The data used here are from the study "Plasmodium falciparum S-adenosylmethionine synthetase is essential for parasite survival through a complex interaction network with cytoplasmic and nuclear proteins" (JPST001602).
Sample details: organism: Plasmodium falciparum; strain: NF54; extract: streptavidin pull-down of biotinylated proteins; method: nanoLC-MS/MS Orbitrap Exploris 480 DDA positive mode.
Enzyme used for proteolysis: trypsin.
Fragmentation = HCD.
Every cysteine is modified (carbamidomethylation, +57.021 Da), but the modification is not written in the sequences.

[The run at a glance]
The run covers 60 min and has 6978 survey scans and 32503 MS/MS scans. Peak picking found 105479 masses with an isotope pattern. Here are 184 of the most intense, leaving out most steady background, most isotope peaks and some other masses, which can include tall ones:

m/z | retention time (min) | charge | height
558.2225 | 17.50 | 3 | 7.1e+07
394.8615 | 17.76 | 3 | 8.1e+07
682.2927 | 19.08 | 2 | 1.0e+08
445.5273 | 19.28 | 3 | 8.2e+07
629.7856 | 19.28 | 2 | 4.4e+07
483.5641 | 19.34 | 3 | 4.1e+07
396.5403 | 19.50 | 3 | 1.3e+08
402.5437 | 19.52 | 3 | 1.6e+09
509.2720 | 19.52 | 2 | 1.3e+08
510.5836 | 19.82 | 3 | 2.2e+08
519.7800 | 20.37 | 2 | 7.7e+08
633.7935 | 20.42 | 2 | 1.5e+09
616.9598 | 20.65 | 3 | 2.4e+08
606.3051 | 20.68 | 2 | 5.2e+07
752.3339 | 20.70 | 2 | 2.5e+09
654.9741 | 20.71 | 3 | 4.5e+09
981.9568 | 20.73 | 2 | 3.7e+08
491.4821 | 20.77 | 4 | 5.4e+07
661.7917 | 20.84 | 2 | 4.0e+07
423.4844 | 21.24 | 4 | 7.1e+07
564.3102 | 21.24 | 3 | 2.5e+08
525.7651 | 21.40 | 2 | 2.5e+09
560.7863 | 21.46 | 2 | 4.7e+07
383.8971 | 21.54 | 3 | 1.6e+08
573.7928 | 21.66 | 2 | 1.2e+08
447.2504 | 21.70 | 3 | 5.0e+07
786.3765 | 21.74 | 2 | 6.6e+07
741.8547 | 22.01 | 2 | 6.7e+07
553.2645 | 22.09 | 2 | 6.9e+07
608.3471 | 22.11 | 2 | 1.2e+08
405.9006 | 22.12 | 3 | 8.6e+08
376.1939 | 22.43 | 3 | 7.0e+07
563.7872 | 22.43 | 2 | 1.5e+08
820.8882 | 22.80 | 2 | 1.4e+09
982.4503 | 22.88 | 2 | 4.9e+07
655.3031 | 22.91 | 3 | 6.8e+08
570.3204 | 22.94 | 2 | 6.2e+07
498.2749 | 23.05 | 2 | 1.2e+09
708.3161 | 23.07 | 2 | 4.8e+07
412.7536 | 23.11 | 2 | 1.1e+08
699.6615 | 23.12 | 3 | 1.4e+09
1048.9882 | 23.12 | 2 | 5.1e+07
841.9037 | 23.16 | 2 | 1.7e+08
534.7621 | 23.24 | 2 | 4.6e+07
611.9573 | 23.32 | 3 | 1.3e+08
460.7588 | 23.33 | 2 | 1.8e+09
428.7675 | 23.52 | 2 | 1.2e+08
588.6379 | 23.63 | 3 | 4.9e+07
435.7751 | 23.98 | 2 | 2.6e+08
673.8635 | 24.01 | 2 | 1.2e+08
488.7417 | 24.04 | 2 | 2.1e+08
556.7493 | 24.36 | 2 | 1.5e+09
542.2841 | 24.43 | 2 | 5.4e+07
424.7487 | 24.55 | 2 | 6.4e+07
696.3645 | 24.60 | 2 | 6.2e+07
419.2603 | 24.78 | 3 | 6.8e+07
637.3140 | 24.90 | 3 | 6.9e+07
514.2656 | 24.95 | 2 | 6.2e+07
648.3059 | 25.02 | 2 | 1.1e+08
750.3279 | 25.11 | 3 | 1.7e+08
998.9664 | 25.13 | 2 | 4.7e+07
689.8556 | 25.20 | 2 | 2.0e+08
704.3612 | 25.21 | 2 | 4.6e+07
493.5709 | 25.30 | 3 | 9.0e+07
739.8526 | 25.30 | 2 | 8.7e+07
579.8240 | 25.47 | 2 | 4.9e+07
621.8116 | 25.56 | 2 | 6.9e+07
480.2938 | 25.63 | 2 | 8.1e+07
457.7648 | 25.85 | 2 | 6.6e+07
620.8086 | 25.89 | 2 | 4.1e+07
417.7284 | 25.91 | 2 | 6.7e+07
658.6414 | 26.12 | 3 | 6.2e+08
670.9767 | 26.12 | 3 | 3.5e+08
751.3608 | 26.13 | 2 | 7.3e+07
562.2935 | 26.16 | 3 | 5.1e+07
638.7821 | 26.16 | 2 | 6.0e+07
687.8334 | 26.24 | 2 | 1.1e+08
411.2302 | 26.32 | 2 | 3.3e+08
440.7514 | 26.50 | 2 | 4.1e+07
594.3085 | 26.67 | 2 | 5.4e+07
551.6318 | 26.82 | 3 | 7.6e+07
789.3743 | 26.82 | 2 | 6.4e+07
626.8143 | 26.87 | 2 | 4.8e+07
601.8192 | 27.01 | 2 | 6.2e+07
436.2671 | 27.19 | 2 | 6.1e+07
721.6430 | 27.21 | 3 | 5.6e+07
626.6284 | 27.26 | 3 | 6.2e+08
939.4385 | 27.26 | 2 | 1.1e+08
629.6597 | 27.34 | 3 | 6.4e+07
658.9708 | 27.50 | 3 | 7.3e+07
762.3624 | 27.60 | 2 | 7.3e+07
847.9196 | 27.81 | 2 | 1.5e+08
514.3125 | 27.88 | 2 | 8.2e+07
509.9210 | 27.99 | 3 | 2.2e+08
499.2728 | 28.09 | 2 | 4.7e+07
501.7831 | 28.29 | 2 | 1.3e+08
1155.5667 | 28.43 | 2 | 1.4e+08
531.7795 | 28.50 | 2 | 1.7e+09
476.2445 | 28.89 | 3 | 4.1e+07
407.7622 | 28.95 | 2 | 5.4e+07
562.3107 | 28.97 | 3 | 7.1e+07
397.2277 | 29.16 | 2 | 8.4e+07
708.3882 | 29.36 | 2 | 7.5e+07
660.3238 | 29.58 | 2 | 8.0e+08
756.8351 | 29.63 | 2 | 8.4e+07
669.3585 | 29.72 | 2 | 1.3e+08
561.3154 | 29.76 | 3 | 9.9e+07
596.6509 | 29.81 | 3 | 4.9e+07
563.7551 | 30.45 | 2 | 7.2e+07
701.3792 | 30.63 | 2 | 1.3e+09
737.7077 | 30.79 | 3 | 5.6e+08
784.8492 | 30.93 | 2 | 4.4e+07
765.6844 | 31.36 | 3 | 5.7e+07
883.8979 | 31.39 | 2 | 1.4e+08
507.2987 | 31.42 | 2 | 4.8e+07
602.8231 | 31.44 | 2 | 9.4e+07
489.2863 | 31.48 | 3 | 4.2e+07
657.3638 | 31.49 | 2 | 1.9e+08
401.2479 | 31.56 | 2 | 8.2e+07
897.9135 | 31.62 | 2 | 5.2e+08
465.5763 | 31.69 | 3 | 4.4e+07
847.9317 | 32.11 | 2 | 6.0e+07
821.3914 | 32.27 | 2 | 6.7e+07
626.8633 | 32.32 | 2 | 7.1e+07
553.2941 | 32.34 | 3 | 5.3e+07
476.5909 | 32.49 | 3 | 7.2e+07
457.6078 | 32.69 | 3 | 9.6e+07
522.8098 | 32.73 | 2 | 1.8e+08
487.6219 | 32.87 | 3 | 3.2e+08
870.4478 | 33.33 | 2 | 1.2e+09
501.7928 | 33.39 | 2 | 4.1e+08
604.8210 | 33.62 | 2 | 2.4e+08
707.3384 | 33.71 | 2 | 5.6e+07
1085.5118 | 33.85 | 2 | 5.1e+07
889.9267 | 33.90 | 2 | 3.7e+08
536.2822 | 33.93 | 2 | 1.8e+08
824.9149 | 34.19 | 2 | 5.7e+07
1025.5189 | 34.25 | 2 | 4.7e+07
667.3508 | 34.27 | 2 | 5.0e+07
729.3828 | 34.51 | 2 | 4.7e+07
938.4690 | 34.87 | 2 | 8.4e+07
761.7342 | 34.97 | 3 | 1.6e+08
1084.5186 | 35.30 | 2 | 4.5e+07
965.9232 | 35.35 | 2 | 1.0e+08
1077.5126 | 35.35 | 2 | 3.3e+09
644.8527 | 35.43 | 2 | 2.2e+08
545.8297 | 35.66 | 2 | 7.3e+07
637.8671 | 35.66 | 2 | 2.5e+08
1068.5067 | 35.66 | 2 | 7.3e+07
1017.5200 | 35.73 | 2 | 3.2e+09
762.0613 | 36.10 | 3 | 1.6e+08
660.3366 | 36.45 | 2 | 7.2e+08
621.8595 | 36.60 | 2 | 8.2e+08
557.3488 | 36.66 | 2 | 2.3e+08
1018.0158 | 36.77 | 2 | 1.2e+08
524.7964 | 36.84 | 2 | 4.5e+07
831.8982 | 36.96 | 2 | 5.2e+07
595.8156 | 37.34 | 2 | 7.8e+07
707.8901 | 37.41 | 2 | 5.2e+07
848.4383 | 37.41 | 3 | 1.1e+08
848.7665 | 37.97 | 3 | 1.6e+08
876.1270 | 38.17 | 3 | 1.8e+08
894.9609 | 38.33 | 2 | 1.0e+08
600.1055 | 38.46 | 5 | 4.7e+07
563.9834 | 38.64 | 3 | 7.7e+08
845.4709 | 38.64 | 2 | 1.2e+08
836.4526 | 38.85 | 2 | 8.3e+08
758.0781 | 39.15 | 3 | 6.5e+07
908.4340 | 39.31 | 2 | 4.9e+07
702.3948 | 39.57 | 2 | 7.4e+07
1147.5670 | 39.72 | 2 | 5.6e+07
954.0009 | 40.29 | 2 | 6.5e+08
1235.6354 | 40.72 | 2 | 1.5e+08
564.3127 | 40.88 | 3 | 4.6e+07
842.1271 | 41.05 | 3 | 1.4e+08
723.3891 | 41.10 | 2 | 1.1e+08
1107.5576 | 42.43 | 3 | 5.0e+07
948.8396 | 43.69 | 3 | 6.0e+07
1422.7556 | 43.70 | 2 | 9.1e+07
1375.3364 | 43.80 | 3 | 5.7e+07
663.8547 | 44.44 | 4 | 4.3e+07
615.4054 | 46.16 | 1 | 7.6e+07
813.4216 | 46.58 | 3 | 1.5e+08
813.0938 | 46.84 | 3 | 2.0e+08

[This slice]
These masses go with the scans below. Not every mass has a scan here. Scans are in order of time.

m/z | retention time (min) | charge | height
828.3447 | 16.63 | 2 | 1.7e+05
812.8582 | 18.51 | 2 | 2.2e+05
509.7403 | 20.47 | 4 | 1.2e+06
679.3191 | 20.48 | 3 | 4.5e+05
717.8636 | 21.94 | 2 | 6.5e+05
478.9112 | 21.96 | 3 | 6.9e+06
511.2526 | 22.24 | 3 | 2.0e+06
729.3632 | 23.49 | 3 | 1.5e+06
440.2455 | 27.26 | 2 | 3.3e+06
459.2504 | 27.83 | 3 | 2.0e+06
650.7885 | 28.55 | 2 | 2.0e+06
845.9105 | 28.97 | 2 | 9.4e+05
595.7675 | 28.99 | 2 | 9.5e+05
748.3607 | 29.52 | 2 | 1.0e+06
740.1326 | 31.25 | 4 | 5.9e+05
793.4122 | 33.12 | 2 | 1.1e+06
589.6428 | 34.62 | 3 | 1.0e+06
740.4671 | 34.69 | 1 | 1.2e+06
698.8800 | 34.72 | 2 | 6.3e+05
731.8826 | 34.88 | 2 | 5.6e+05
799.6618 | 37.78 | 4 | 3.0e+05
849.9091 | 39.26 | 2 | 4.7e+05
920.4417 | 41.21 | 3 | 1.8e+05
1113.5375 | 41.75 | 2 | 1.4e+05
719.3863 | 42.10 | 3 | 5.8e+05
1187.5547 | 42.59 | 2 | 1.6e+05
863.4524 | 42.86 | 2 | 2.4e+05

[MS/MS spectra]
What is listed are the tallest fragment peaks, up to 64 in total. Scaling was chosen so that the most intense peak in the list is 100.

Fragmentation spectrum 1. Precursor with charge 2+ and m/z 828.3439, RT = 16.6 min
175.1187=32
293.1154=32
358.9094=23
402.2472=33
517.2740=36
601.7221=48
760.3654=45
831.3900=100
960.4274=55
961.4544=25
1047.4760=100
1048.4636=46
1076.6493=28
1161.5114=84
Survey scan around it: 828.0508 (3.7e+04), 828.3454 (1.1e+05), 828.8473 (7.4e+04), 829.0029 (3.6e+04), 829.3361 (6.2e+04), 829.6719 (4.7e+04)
Sequence: SDYENSEANEDNIR
Certainty: very strong, 99%
Competing matches: none in contention
Peak annotations: 175.1187: y_1, 293.1154: internal YE, 402.2472: y_3, 517.2740: y_4, 760.3654: y_6, 831.3900: y_7, 960.4274: y_8, 1047.4760: y_9, 1161.5114: y_10

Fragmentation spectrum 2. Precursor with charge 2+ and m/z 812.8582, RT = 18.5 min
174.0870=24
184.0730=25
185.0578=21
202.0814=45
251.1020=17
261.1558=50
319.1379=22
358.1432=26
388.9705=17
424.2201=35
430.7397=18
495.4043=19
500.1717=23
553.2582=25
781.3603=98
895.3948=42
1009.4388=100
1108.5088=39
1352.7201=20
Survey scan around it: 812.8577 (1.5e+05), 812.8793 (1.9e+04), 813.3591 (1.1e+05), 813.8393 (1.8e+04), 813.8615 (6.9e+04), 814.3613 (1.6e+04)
Sequence: NSSNNVNNPMEYNK
Certainty: very strong, 99%
Competing matches: none in contention
Peak annotations: 174.0870: a_2, 184.0730: b_2-H2O, 185.0578: b_2-NH3, 202.0814: b_2, 261.1558: y_2, 358.1432: internal PME, 424.2201: y_3, 500.1717: b_5-NH3, 553.2582: y_4, 781.3603: y_6, 895.3948: y_7, 1009.4388: y_8, 1108.5088: y_9

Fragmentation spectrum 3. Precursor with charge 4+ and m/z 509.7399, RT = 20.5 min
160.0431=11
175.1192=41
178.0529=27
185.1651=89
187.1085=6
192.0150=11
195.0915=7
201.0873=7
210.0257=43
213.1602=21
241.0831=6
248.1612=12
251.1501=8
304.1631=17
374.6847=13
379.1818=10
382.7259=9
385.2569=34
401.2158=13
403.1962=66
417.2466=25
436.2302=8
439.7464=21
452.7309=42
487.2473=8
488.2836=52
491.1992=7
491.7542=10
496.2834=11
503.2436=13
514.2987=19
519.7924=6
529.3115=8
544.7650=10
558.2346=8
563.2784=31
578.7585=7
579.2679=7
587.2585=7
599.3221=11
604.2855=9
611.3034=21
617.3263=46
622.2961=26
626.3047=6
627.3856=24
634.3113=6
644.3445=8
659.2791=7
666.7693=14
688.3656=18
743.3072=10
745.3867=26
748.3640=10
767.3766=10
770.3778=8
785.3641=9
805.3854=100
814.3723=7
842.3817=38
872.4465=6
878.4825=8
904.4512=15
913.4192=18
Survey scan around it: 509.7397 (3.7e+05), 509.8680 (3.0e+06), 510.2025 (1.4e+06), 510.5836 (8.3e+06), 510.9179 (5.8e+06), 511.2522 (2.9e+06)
Sequence: ENQHIYYDTDLDKPER
Certainty: strong, 90%
Competing matches: none in contention
Peak annotations: 175.1192: y_1, 304.1631: y_2, 401.2158: y_3, 487.2473: y_8 2+, 491.1992: b_4-H2O, 529.3115: y_4, 544.7650: y_9 2+, 604.2855: b_5-H2O, 622.2961: b_5, 626.3047: y_10 2+, 644.3445: y_5, 785.3641: b_6, 872.4465: y_7

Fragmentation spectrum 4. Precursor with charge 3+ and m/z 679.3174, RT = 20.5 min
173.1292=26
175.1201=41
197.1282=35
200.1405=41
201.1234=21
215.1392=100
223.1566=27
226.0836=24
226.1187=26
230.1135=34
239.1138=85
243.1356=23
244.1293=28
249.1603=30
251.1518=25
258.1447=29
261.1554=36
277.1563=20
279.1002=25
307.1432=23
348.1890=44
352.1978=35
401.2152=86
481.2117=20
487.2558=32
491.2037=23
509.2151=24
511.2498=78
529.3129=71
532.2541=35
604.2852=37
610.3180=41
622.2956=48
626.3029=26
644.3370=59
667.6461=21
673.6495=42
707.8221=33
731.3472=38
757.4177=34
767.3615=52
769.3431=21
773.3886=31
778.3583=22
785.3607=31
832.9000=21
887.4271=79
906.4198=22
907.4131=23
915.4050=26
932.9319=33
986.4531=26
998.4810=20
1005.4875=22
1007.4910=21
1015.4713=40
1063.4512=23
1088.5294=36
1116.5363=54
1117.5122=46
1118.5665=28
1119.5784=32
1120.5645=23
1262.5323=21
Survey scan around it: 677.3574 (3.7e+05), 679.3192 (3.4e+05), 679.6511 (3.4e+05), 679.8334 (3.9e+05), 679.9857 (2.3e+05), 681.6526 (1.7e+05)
Same neutral mass as scan 3, in a different charge state and at about the same time. Recurring here: scan 3's b_5, b_6, y_1, y_3, y_4, y_5, y_8 2+ and y_10 2+.
Sequence: ENQHIYYDTDLDKPER
Certainty: very strong, 99%
Competing matches: none in contention
Peak annotations: 175.1201: y_1, 226.0836: b_2-H2O, 401.2152: y_3, 487.2558: y_8 2+, 491.2037: b_4-H2O, 509.2151: b_4, 529.3129: y_4, 604.2852: b_5-H2O, 622.2956: b_5, 626.3029: y_10 2+, 644.3370: y_5, 673.6495: precursor-NH3 3+, 707.8221: y_11 2+, 757.4177: y_6, 767.3615: b_6-H2O, 785.3607: b_6, 832.9000: y_13 2+, 1063.4512: b_8, 1088.5294: y_9
Further peaks fit a co-eluting peptide: ELTQNYVYSNK [z=2] - 243.1356: b_2, 261.1554: y_2, 348.1890: y_3, 511.2498: y_4, 610.3180: y_5, 773.3886: y_6, 887.4271: y_7, 1116.5363: y_9

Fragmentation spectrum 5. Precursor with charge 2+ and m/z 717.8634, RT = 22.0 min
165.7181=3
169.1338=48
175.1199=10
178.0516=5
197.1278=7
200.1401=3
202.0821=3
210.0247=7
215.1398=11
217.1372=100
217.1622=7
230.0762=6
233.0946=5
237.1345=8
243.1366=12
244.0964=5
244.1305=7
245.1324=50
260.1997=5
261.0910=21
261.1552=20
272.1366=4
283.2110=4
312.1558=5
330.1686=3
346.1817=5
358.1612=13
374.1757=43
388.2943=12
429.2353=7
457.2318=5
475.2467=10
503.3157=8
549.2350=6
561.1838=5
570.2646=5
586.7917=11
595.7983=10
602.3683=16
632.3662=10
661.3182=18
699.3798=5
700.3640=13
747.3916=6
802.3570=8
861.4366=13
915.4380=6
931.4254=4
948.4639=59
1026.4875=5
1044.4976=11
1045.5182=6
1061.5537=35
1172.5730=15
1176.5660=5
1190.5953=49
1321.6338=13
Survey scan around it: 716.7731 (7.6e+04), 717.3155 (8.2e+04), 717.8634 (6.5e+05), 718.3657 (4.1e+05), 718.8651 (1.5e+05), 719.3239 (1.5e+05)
Sequence: IMELSNDEDKIK
Certainty: very strong, 99%
Competing matches: none in contention
Peak annotations: 202.0821: internal SN, 215.1398: internal EL-CO, 217.1372: a_2, 230.0762: internal ND, 233.0946: internal ME-CO, 243.1366: internal EL, 244.1305: internal DK, 245.1324: b_2, 260.1997: y_2, 261.0910: internal ME, 312.1558: internal ELS-H2O, 330.1686: internal ELS, 346.1817: a_3, 374.1757: b_3, 388.2943: y_3, 503.3157: y_4, 586.7917: y_10-H2O 2+, 595.7983: y_10 2+, 632.3662: y_5, 661.3182: y_11 2+, 747.3916: y_6, 861.4366: y_7, 931.4254: y_8-NH3, 948.4639: y_8, 1061.5537: y_9, 1172.5730: y_10-H2O, 1190.5953: y_10, 1321.6338: y_11

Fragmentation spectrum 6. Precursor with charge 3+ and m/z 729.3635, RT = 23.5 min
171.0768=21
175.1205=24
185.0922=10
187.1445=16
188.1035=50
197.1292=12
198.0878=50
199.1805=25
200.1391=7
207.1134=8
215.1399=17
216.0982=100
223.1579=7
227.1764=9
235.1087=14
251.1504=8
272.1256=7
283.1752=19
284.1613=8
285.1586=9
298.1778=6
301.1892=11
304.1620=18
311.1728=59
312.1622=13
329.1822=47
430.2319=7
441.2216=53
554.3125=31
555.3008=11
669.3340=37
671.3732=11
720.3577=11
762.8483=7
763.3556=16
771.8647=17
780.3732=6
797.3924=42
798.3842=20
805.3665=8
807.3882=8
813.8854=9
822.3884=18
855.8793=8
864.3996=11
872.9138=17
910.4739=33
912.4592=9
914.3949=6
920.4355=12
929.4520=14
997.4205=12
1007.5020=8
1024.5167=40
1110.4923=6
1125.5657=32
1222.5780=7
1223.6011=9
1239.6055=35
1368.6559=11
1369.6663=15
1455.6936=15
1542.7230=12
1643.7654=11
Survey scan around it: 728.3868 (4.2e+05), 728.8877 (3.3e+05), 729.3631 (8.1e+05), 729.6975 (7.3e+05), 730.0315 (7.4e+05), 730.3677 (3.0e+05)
Sequence: NTIITTSSENTNLQDIHER
Certainty: very strong, 99%
Competing matches: none in contention
Peak annotations: 175.1205: y_1, 187.1445: internal TI-CO, 188.1035: a_2, 197.1292: internal TI-H2O, 198.0878: b_2-H2O, 199.1805: internal II-CO, 215.1399: internal TI, 216.0982: b_2, 223.1579: internal IH-CO, 227.1764: internal II, 251.1504: internal IH, 301.1892: a_3, 304.1620: y_2, 311.1728: b_3-H2O, 329.1822: b_3, 441.2216: y_3, 554.3125: y_4, 669.3340: y_5, 762.8483: y_13-H2O 2+, 763.3556: y_13-NH3 2+, 771.8647: y_13 2+, 780.3732: y_6-NH3, 797.3924: y_6, 822.3884: y_14 2+, 864.3996: y_15-NH3 2+, 872.9138: y_15 2+, 910.4739: y_7, 929.4520: y_16 2+, 1007.5020: y_8-NH3, 1024.5167: y_8, 1125.5657: y_9, 1222.5780: y_10-NH3, 1239.6055: y_10, 1368.6559: y_11, 1369.6663: y_11 isotope, 1455.6936: y_12, 1542.7230: y_13, 1643.7654: y_14

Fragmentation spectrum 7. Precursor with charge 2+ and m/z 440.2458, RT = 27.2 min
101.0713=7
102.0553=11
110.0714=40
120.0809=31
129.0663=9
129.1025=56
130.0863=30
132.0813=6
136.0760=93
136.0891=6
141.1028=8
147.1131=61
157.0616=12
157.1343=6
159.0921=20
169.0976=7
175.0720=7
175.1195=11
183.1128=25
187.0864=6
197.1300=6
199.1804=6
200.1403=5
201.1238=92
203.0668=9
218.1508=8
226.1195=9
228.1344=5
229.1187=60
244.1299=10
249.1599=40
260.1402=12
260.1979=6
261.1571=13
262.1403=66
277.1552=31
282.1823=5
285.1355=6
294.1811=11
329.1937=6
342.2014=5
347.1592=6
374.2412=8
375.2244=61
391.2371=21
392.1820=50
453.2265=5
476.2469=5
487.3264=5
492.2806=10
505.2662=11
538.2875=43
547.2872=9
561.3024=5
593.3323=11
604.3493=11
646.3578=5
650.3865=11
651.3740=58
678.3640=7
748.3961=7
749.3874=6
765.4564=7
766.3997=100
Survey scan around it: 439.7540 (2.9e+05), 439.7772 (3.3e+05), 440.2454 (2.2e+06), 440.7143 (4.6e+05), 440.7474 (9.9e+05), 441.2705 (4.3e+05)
Sequence: IDLYLDK
Certainty: very weak, 35%
Competing matches: IDLYIDK - very weak, 30%; LDIYIDK - very weak, 30%
Peak annotations for the leading candidate: 129.1025: y_1-H2O, 130.0863: y_1-NH3, 136.0760: Y immonium, 147.1131: y_1, 201.1238: a_2, 229.1187: b_2, 244.1299: y_2-H2O, 249.1599: internal LY-CO, 262.1403: y_2, 277.1552: internal LY, 342.2014: b_3, 375.2244: y_3, 392.1820: internal DLY, 505.2662: b_4, 538.2875: y_4, 651.3740: y_5, 748.3961: y_6-H2O, 766.3997: y_6
Further peaks fit a co-eluting peptide: FKDGIIVAVDSR [z=3] - 175.1195: y_1, 476.2469: y_4, 547.2872: y_5, 561.3024: b_5, 646.3578: y_6

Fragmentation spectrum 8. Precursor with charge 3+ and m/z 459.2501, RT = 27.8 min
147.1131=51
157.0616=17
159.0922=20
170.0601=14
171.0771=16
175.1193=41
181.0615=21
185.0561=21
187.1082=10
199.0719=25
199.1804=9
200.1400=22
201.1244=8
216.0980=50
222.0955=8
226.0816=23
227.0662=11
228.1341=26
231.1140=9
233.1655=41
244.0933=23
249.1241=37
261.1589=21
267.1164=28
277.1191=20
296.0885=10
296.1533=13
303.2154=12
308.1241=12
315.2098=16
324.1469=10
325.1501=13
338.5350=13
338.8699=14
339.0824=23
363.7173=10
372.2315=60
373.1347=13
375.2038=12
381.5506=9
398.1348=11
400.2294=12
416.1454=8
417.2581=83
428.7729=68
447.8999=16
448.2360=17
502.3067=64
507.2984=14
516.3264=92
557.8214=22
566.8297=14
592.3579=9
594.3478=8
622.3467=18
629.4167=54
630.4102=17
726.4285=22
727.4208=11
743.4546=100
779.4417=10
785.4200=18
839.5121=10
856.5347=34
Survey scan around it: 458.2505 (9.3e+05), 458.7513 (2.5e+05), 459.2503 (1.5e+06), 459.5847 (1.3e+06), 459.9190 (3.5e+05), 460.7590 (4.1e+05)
Sequence: NEEFLNLVNKR
Certainty: very strong, 99%
Competing matches: none in contention
Peak annotations: 175.1193: y_1, 200.1400: internal LN-CO, 216.0980: a_2, 226.0816: b_2-H2O, 227.0662: b_2-NH3, 228.1341: internal LN, 233.1655: internal FL-CO, 244.0933: b_2, 249.1241: internal EF-CO, 261.1589: internal FL, 277.1191: internal EF, 303.2154: y_2, 315.2098: y_5 2+, 363.7173: y_6-NH3 2+, 372.2315: y_6 2+, 373.1347: b_3, 375.2038: internal FLN, 400.2294: y_3-NH3, 417.2581: y_3, 428.7729: y_7 2+, 502.3067: y_8 2+, 516.3264: y_4, 557.8214: y_9-H2O 2+, 566.8297: y_9 2+, 622.3467: y_10-H2O 2+, 629.4167: y_5, 726.4285: y_6-NH3, 743.4546: y_6, 839.5121: y_7-NH3, 856.5347: y_7

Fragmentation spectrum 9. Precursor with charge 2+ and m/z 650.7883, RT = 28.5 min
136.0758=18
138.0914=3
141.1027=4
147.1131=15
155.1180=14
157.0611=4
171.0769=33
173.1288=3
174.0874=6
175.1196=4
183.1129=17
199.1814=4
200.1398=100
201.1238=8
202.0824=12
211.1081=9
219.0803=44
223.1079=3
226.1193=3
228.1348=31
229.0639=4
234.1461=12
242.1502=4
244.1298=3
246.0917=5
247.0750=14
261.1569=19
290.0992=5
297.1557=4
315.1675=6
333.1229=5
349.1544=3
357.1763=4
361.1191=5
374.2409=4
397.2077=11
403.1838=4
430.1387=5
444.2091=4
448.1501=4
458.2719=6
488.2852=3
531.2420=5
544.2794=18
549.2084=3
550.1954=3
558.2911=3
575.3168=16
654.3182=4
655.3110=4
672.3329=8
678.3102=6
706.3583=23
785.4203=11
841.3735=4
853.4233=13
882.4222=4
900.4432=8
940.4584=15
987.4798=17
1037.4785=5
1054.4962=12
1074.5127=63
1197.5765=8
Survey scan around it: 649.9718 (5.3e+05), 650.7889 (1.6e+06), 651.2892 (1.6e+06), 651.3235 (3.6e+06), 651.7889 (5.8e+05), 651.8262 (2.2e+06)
Sequence: DMNSFMSNINK
Certainty: very strong, 99%
Competing matches: none in contention
Peak annotations: 147.1131: y_1, 219.0803: a_2, 229.0639: b_2-H2O, 244.1298: y_2-NH3, 247.0750: b_2, 261.1569: y_2, 333.1229: a_3, 349.1544: internal NSF, 361.1191: b_3, 374.2409: y_3, 430.1387: b_4-H2O, 448.1501: b_4, 488.2852: y_4, 558.2911: y_5-NH3, 575.3168: y_5, 706.3583: y_6, 853.4233: y_7, 940.4584: y_8, 1037.4785: y_9-NH3, 1054.4962: y_9
Further peaks fit a co-eluting peptide: NLSSDLQFYSK [z=2] - 228.1348: b_2, 234.1461: y_2, 315.1675: b_3, 397.2077: y_3, 544.2794: y_4, 672.3329: y_5, 785.4203: y_6, 900.4432: y_7, 987.4798: y_8, 1074.5127: y_9

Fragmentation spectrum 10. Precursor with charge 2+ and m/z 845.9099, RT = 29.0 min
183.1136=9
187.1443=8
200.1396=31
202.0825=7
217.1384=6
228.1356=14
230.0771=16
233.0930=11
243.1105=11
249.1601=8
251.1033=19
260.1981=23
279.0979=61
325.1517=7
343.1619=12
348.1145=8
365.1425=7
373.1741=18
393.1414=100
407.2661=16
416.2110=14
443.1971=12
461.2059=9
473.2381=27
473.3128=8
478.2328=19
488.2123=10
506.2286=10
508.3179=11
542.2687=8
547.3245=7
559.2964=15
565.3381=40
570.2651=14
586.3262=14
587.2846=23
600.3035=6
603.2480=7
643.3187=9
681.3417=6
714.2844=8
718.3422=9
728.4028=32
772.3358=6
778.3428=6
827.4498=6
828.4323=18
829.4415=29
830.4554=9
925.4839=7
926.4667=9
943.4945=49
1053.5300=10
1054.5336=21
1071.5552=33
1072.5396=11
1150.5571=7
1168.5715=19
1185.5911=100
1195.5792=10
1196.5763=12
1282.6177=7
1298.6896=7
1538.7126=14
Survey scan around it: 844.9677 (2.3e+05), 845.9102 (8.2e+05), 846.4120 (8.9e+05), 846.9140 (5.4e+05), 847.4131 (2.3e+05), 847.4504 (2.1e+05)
Sequence: YDNINQNTYGTFLK
Certainty: very strong, 99%
Competing matches: none in contention
Peak annotations: 200.1396: internal NI-CO, 202.0825: internal DN-CO, 228.1356: internal NI, 230.0771: internal DN, 243.1105: internal NQ, 251.1033: a_2, 260.1981: y_2, 279.0979: b_2, 343.1619: internal DNI, 365.1425: a_3, 393.1414: b_3, 407.2661: y_3, 478.2328: a_4, 488.2123: b_4-H2O, 506.2286: b_4, 508.3179: y_4, 547.3245: y_5-H2O, 565.3381: y_5, 603.2480: b_5-NH3, 728.4028: y_6, 829.4415: y_7, 925.4839: y_8-H2O, 926.4667: y_8-NH3, 943.4945: y_8, 1053.5300: y_9-H2O, 1054.5336: y_9-NH3, 1071.5552: y_9, 1168.5715: y_10-NH3, 1185.5911: y_10, 1298.6896: y_11

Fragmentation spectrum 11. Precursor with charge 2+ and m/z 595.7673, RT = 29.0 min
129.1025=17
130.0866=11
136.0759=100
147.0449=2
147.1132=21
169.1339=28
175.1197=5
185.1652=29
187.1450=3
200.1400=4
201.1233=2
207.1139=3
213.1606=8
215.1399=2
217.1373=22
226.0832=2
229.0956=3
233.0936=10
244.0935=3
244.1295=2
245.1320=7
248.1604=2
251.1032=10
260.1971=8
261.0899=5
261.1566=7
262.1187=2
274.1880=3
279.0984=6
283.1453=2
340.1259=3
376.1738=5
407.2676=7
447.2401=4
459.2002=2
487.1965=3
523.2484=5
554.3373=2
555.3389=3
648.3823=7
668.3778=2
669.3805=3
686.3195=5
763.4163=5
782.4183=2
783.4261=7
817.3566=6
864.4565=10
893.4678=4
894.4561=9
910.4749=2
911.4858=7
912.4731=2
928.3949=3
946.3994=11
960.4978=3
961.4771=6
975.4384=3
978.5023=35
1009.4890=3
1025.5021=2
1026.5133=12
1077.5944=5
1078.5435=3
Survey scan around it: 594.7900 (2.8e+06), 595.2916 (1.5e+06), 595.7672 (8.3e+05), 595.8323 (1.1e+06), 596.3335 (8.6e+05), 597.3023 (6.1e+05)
Sequence: LMEMYFDNK
Certainty: very strong, 99%
Competing matches: none in contention
Peak annotations: 129.1025: y_1-H2O, 130.0866: y_1-NH3, 136.0759: Y immonium, 147.1132: y_1, 217.1373: a_2, 244.1295: y_2-NH3, 245.1320: b_2, 261.1566: y_2, 523.2484: y_4, 686.3195: y_5, 817.3566: y_6, 928.3949: y_7-H2O, 946.3994: y_7
Further peaks fit a co-eluting peptide: YDQNNFFLK [z=2] - 260.1971: y_2, 279.0984: b_2, 407.2676: y_3, 554.3373: y_4, 668.3778: y_5, 782.4183: y_6, 910.4749: y_7, 1025.5021: y_8

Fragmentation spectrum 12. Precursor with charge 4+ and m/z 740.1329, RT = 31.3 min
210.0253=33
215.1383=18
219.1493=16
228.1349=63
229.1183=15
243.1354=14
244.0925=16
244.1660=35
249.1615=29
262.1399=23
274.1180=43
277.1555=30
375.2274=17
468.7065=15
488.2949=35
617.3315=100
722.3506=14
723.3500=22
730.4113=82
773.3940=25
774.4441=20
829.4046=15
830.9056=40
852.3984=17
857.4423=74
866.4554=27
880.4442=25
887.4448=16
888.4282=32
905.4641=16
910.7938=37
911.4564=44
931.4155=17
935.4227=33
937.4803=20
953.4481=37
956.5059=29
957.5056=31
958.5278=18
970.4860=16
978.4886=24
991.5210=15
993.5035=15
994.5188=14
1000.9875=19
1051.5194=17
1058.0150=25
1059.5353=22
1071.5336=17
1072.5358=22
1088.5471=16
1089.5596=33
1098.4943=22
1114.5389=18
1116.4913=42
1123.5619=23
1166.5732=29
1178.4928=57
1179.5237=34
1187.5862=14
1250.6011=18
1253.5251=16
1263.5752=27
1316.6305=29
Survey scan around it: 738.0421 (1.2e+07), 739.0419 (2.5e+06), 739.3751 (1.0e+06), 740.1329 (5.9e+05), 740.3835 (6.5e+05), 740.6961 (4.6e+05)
Sequence: NILDQKEETLIDTKEDDNLIENNIK
Certainty: very strong, 99%
Competing matches: none in contention
Peak annotations: 228.1349: b_2, 617.3315: y_5, 730.4113: y_6, 773.3940: y_13 2+, 830.9056: y_14 2+, 887.4448: y_15 2+, 910.7938: y_23 3+, 953.4481: b_8-NH3, 970.4860: b_8, 994.5188: y_17 2+, 1000.9875: b_17 2+, 1058.0150: b_18 2+, 1071.5336: b_9, 1072.5358: b_9 isotope, 1114.5389: b_19 2+, 1123.5619: y_19 2+, 1187.5862: y_10, 1316.6305: y_11

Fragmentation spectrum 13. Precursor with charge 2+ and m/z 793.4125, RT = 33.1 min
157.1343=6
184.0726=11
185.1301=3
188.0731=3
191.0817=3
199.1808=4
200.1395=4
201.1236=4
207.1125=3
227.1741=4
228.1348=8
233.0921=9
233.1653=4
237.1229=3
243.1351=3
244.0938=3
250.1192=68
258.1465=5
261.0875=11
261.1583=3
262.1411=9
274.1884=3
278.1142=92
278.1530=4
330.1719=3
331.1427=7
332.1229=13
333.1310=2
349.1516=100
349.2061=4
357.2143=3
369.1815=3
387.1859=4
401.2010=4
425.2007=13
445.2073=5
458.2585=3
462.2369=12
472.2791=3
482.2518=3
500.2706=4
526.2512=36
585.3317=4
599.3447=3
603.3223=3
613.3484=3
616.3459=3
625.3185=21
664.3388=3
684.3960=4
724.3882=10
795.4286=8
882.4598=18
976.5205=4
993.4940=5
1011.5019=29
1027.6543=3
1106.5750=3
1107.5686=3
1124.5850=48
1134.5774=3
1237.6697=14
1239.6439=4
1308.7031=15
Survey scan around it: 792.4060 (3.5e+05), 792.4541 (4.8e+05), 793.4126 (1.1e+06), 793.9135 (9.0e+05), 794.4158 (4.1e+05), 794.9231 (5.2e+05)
Sequence: NYAILESAVVTYDK
Certainty: very strong, 99%
Competing matches: none in contention
Peak annotations: 157.1343: internal AI-CO, 185.1301: internal AI, 199.1808: internal IL-CO, 201.1236: internal VT, 227.1741: internal IL, 243.1351: internal LE, 250.1192: a_2, 258.1465: internal SAV, 261.0875: b_2-NH3, 262.1411: y_2, 278.1142: b_2, 331.1427: b_3-H2O, 332.1229: b_3-NH3, 349.1516: b_3, 357.2143: internal SAVV, 387.1859: internal ESAV, 401.2010: internal LESA, 425.2007: y_3, 445.2073: b_4-NH3, 462.2369: b_4, 526.2512: y_4, 625.3185: y_5, 724.3882: y_6, 795.4286: y_7, 882.4598: y_8, 993.4940: y_9-H2O, 1011.5019: y_9, 1106.5750: y_10-H2O, 1107.5686: y_10-NH3, 1124.5850: y_10, 1237.6697: y_11, 1308.7031: y_12

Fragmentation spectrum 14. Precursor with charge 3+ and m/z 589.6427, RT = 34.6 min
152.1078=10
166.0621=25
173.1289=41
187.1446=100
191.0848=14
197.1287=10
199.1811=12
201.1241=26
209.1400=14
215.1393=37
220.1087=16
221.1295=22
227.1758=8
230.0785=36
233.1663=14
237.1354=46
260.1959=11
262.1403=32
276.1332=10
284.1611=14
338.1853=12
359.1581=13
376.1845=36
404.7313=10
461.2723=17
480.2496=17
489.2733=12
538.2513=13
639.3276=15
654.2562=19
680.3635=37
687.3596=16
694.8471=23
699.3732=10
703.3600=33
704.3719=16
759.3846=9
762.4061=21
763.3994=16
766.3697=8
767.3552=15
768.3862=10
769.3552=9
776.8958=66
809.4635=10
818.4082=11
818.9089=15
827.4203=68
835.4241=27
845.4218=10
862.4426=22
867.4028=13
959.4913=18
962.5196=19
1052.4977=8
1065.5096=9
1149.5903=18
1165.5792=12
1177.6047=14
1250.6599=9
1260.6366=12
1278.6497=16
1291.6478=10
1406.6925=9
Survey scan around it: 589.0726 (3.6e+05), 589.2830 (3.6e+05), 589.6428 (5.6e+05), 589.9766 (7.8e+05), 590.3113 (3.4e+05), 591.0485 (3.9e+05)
Sequence: ITFQQFRDELLNDK
Certainty: very strong, 99%
Competing matches: none in contention
Peak annotations: 187.1446: a_2, 197.1287: b_2-H2O, 199.1811: internal LL-CO, 215.1393: b_2, 227.1758: internal LL, 230.0785: internal ND, 262.1403: y_2, 276.1332: internal FQ, 359.1581: y_3-NH3, 376.1845: y_3, 489.2733: y_4, 639.3276: y_10 2+, 687.3596: b_11-H2O 2+, 694.8471: y_11-NH3 2+, 703.3600: y_11 2+, 768.3862: y_12-NH3 2+, 776.8958: y_12 2+, 818.4082: y_13-H2O 2+, 818.9089: y_13-NH3 2+, 827.4203: y_13 2+, 1149.5903: y_9, 1165.5792: b_9, 1250.6599: a_10, 1260.6366: b_10-H2O, 1278.6497: b_10

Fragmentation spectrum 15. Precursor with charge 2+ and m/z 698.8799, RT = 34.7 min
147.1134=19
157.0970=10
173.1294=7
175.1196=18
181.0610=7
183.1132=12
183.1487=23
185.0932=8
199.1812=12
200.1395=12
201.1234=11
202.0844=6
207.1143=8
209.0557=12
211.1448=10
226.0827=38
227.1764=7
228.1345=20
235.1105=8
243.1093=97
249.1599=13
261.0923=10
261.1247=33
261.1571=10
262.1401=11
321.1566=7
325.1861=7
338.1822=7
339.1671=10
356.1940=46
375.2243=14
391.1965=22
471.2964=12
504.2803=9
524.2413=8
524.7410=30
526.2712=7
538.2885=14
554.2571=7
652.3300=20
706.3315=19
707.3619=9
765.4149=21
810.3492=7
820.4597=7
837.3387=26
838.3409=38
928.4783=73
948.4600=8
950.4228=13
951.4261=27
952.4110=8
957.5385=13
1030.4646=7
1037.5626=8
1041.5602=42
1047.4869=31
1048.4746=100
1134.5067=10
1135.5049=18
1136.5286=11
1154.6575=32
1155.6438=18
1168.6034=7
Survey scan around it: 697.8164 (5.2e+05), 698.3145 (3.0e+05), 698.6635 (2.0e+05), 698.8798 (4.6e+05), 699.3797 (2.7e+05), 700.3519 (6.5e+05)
Sequence: NQLIYLNYLDK
Certainty: very strong, 99%
Competing matches: none in contention
Peak annotations: 147.1134: y_1, 226.0827: b_2-NH3, 243.1093: b_2, 262.1401: y_2, 338.1822: b_3-H2O, 339.1671: b_3-NH3, 356.1940: b_3, 375.2243: y_3, 391.1965: internal YLN, 504.2803: internal IYLN, 538.2885: y_4, 652.3300: y_5, 765.4149: y_6, 928.4783: y_7, 1041.5602: y_8, 1154.6575: y_9

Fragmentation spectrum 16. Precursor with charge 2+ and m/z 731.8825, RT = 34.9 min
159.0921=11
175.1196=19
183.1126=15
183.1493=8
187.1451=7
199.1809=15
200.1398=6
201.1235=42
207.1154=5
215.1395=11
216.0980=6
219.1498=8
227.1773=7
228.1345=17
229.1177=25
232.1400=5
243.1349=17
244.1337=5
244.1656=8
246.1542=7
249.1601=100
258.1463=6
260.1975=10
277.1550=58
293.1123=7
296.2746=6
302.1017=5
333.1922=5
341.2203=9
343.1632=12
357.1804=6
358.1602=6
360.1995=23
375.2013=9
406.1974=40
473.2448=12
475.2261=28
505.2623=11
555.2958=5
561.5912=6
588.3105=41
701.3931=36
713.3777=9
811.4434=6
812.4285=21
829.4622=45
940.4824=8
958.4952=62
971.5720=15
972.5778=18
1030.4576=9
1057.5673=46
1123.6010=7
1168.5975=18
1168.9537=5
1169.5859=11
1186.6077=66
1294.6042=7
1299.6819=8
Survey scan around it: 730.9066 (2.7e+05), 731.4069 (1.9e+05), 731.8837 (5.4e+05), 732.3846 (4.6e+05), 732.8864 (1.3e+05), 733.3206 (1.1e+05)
Sequence: YLEVEQLIDNAR
Certainty: very strong, 99%
Competing matches: none in contention
Peak annotations: 175.1196: y_1, 199.1809: internal LI-CO, 201.1235: internal EV-CO, 215.1395: internal LE-CO, 227.1773: internal LI, 229.1177: internal EV, 243.1349: internal LE, 246.1542: y_2, 249.1601: a_2, 277.1550: b_2, 343.1632: internal IDN, 358.1602: internal EVE, 360.1995: y_3, 406.1974: b_3, 475.2261: y_4, 505.2623: b_4, 588.3105: y_5, 701.3931: y_6, 811.4434: y_7-H2O, 812.4285: y_7-NH3, 940.4824: y_8-H2O, 958.4952: y_8, 1057.5673: y_9, 1168.5975: y_10-H2O, 1169.5859: y_10-NH3, 1186.6077: y_10, 1299.6819: y_11

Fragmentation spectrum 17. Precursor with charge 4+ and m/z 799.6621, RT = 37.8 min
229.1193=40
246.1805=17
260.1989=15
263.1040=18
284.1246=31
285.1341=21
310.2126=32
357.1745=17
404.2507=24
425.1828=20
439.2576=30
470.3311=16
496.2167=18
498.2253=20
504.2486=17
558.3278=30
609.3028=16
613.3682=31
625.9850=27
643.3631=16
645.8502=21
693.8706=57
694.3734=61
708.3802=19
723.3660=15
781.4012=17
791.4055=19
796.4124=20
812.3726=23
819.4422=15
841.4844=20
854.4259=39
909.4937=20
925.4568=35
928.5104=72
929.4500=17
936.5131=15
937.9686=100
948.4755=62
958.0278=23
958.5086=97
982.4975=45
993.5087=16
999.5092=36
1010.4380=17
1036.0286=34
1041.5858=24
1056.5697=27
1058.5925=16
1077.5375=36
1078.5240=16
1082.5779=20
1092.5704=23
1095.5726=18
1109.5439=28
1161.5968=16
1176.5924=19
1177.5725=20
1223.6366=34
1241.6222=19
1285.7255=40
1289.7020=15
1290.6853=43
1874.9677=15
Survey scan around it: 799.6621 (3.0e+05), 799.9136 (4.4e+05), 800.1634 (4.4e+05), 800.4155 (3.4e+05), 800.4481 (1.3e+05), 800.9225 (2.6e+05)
Sequence: SIANNVEFHLPVPADVDSPHFQTYIGTVK
Certainty: strong, 90%
Competing matches: none in contention
Peak annotations: 246.1805: y_2, 284.1246: internal PAD, 310.2126: internal LPV, 404.2507: y_4, 645.8502: y_11 2+, 796.4124: y_14 2+, 909.4937: y_8, 929.4500: y_17-NH3 2+, 937.9686: y_17 2+, 1036.0286: y_19 2+, 1056.5697: y_9, 1092.5704: y_20 2+, 1176.5924: y_10-NH3, 1290.6853: y_11

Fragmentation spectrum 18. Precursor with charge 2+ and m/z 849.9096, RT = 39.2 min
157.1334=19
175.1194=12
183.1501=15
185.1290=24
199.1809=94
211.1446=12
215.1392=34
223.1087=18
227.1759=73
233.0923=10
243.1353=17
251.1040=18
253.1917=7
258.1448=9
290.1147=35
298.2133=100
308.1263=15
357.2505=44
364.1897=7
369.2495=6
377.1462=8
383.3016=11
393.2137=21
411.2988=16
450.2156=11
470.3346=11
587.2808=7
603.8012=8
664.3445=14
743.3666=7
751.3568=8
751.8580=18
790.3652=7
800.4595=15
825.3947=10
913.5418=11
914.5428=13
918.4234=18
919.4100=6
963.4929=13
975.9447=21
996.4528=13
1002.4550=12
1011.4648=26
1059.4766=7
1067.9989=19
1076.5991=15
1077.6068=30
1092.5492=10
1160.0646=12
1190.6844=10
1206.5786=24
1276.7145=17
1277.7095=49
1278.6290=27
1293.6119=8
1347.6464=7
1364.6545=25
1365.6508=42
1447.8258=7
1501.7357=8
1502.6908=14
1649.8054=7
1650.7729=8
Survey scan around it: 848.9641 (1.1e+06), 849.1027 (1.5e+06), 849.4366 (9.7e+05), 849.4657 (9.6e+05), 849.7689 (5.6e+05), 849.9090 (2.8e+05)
Sequence: EIYSPLFNDFYYK
Certainty: strong, 90%
Competing matches: none in contention
Peak annotations: 215.1392: a_2, 243.1353: b_2, 603.8012: y_9 2+, 996.4528: y_7, 1206.5786: y_9, 1293.6119: y_10
Further peaks fit a co-eluting peptide: LIALLANGEFHSGEQLGETLGMSR [z=3] - 175.1194: y_1, 227.1759: b_2, 298.2133: b_3, 411.2988: b_4, 450.2156: y_4, 664.3445: y_6, 963.4929: y_9, 1364.6545: y_13

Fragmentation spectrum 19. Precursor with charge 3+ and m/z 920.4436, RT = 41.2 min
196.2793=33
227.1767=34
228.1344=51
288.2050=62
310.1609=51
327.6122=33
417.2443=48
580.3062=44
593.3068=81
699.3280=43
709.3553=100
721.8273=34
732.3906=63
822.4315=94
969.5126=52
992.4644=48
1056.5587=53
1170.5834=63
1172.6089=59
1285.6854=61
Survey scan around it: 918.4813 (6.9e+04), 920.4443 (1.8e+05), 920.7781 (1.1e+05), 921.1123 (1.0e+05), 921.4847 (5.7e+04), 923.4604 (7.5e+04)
Sequence: KDDFLLNLEENEENSFLEYEIR
Certainty: strong, 90%
Competing matches: none in contention
Peak annotations: 227.1767: internal LL, 228.1344: internal LN, 288.2050: y_2, 310.1609: b_5 2+, 417.2443: y_3, 580.3062: y_4, 709.3553: y_5, 732.3906: b_6, 822.4315: y_6, 969.5126: y_7, 1170.5834: y_9

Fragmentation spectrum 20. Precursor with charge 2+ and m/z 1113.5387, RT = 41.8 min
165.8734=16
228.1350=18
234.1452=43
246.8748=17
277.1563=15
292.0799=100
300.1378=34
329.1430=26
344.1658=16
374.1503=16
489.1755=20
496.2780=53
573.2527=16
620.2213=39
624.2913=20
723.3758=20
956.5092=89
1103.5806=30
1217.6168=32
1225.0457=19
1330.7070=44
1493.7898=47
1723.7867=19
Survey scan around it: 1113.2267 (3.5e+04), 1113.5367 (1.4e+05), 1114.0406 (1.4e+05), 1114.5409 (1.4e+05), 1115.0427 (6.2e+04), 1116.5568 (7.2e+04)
Sequence: MCVNDIYLNFPSYIYVSK
Certainty: very strong, 99%
Competing matches: none in contention
Peak annotations: 228.1350: internal LN, 234.1452: y_2, 277.1563: internal IY, 292.0799: b_2, 374.1503: internal CVN, 489.1755: internal CVND, 496.2780: y_4, 620.2213: b_5, 723.3758: internal PSYIYV, 956.5092: y_8, 1103.5806: y_9, 1217.6168: y_10, 1330.7070: y_11, 1493.7898: y_12

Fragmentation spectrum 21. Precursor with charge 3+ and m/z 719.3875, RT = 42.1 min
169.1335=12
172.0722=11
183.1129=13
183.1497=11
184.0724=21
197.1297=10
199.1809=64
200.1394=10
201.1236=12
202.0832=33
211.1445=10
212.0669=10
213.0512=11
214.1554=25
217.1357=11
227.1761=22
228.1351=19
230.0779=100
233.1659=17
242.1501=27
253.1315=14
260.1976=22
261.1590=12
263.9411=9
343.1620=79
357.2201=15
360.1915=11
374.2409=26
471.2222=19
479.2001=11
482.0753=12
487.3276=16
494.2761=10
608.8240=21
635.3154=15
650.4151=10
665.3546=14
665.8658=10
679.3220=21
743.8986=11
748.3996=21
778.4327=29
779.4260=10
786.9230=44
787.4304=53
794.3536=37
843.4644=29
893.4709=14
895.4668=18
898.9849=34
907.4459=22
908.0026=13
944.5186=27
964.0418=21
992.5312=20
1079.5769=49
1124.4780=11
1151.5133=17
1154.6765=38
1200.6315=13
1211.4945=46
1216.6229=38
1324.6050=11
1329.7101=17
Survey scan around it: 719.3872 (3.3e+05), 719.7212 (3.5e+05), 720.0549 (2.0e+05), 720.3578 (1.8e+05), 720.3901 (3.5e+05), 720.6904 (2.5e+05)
Sequence: NDLQISGVLHSVDQYLNIK
Certainty: very strong, 99%
Competing matches: none in contention
Peak annotations: 183.1129: internal IS-H2O, 200.1394: internal LN-CO, 201.1236: internal IS, 202.0832: a_2, 212.0669: b_2-H2O, 213.0512: b_2-NH3, 214.1554: internal LQ-CO, 228.1351: internal LN, 230.0779: b_2, 242.1501: internal LQ, 260.1976: y_2, 343.1620: b_3, 357.2201: y_3-NH3, 374.2409: y_3, 471.2222: b_4, 487.3276: y_4, 608.8240: y_10 2+, 665.3546: y_11 2+, 778.4327: y_6, 786.9230: y_14 2+, 787.4304: y_14 2+ isotope, 843.4644: y_15 2+, 893.4709: y_7, 898.9849: y_16-NH3 2+, 964.0418: y_17 2+, 992.5312: y_8, 1079.5769: y_9, 1216.6229: y_10, 1329.7101: y_11
Further peaks fit a co-eluting peptide: EHSPAIIFIDEIDSLCGSR [z=3] - 635.3154: b_6, 679.3220: y_6, 748.3996: b_7, 794.3536: y_7, 895.4668: b_8

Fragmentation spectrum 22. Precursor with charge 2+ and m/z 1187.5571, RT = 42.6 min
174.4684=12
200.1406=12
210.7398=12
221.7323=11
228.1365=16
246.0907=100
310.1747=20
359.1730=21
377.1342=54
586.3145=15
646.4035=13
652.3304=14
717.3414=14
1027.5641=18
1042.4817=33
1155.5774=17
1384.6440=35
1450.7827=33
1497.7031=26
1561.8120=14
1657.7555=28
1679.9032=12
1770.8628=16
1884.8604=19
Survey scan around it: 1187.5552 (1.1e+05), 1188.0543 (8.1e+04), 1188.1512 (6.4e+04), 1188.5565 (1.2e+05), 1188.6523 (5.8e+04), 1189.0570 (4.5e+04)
Sequence: MNMLNLCIDNLNEFNDIYK
Certainty: very strong, 99%
Competing matches: none in contention
Peak annotations: 200.1406: internal LN-CO, 228.1365: internal LN, 246.0907: b_2, 310.1747: y_2, 359.1730: internal NML, 377.1342: b_3, 652.3304: y_5, 717.3414: b_6, 1042.4817: y_8, 1155.5774: y_9, 1384.6440: y_11, 1497.7031: y_12, 1657.7555: y_13, 1770.8628: y_14, 1884.8604: y_15

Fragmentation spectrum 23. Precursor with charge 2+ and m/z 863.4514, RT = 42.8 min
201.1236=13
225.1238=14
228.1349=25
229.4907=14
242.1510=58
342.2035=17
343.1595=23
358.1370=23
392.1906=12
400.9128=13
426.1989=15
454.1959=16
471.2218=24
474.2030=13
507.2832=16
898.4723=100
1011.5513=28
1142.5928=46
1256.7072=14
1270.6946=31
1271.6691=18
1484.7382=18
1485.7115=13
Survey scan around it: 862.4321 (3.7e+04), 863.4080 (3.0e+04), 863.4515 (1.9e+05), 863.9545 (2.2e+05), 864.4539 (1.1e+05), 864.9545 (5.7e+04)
Sequence: IQNDIMLPFFSVSSK
Certainty: strong, 90%
Competing matches: none in contention
Peak annotations: 225.1238: b_2-NH3, 242.1510: b_2, 358.1370: internal QND, 454.1959: b_4-NH3, 471.2218: b_4, 474.2030: internal NDIM, 507.2832: y_5, 898.4723: y_8, 1011.5513: y_9, 1142.5928: y_10, 1484.7382: y_13

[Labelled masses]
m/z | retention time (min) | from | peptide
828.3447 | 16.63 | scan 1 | SDYENSEANEDNIR
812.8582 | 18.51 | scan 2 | NSSNNVNNPMEYNK
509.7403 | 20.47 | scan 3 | ENQHIYYDTDLDKPER
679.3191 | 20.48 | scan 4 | ENQHIYYDTDLDKPER
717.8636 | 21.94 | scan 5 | IMELSNDEDKIK
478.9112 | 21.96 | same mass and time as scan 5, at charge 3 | IMELSNDEDKIK
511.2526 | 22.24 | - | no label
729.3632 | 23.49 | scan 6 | NTIITTSSENTNLQDIHER
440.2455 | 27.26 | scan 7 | IDLYLDK (I or L uncertain)
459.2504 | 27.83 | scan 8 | NEEFLNLVNKR
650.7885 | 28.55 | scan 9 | DMNSFMSNINK
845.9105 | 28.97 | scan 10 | YDNINQNTYGTFLK
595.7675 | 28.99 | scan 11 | LMEMYFDNK
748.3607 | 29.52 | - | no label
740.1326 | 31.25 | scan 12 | NILDQKEETLIDTKEDDNLIENNIK
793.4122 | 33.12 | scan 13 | NYAILESAVVTYDK
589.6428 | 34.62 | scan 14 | ITFQQFRDELLNDK
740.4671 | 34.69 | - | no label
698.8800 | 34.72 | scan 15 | NQLIYLNYLDK
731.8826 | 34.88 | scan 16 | YLEVEQLIDNAR
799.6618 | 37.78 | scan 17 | SIANNVEFHLPVPADVDSPHFQTYIGTVK
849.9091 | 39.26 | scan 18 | EIYSPLFNDFYYK
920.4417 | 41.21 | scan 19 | KDDFLLNLEENEENSFLEYEIR
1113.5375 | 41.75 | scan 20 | MCVNDIYLNFPSYIYVSK
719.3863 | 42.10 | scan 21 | NDLQISGVLHSVDQYLNIK
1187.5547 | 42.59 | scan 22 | MNMLNLCIDNLNEFNDIYK
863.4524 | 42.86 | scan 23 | IQNDIMLPFFSVSSK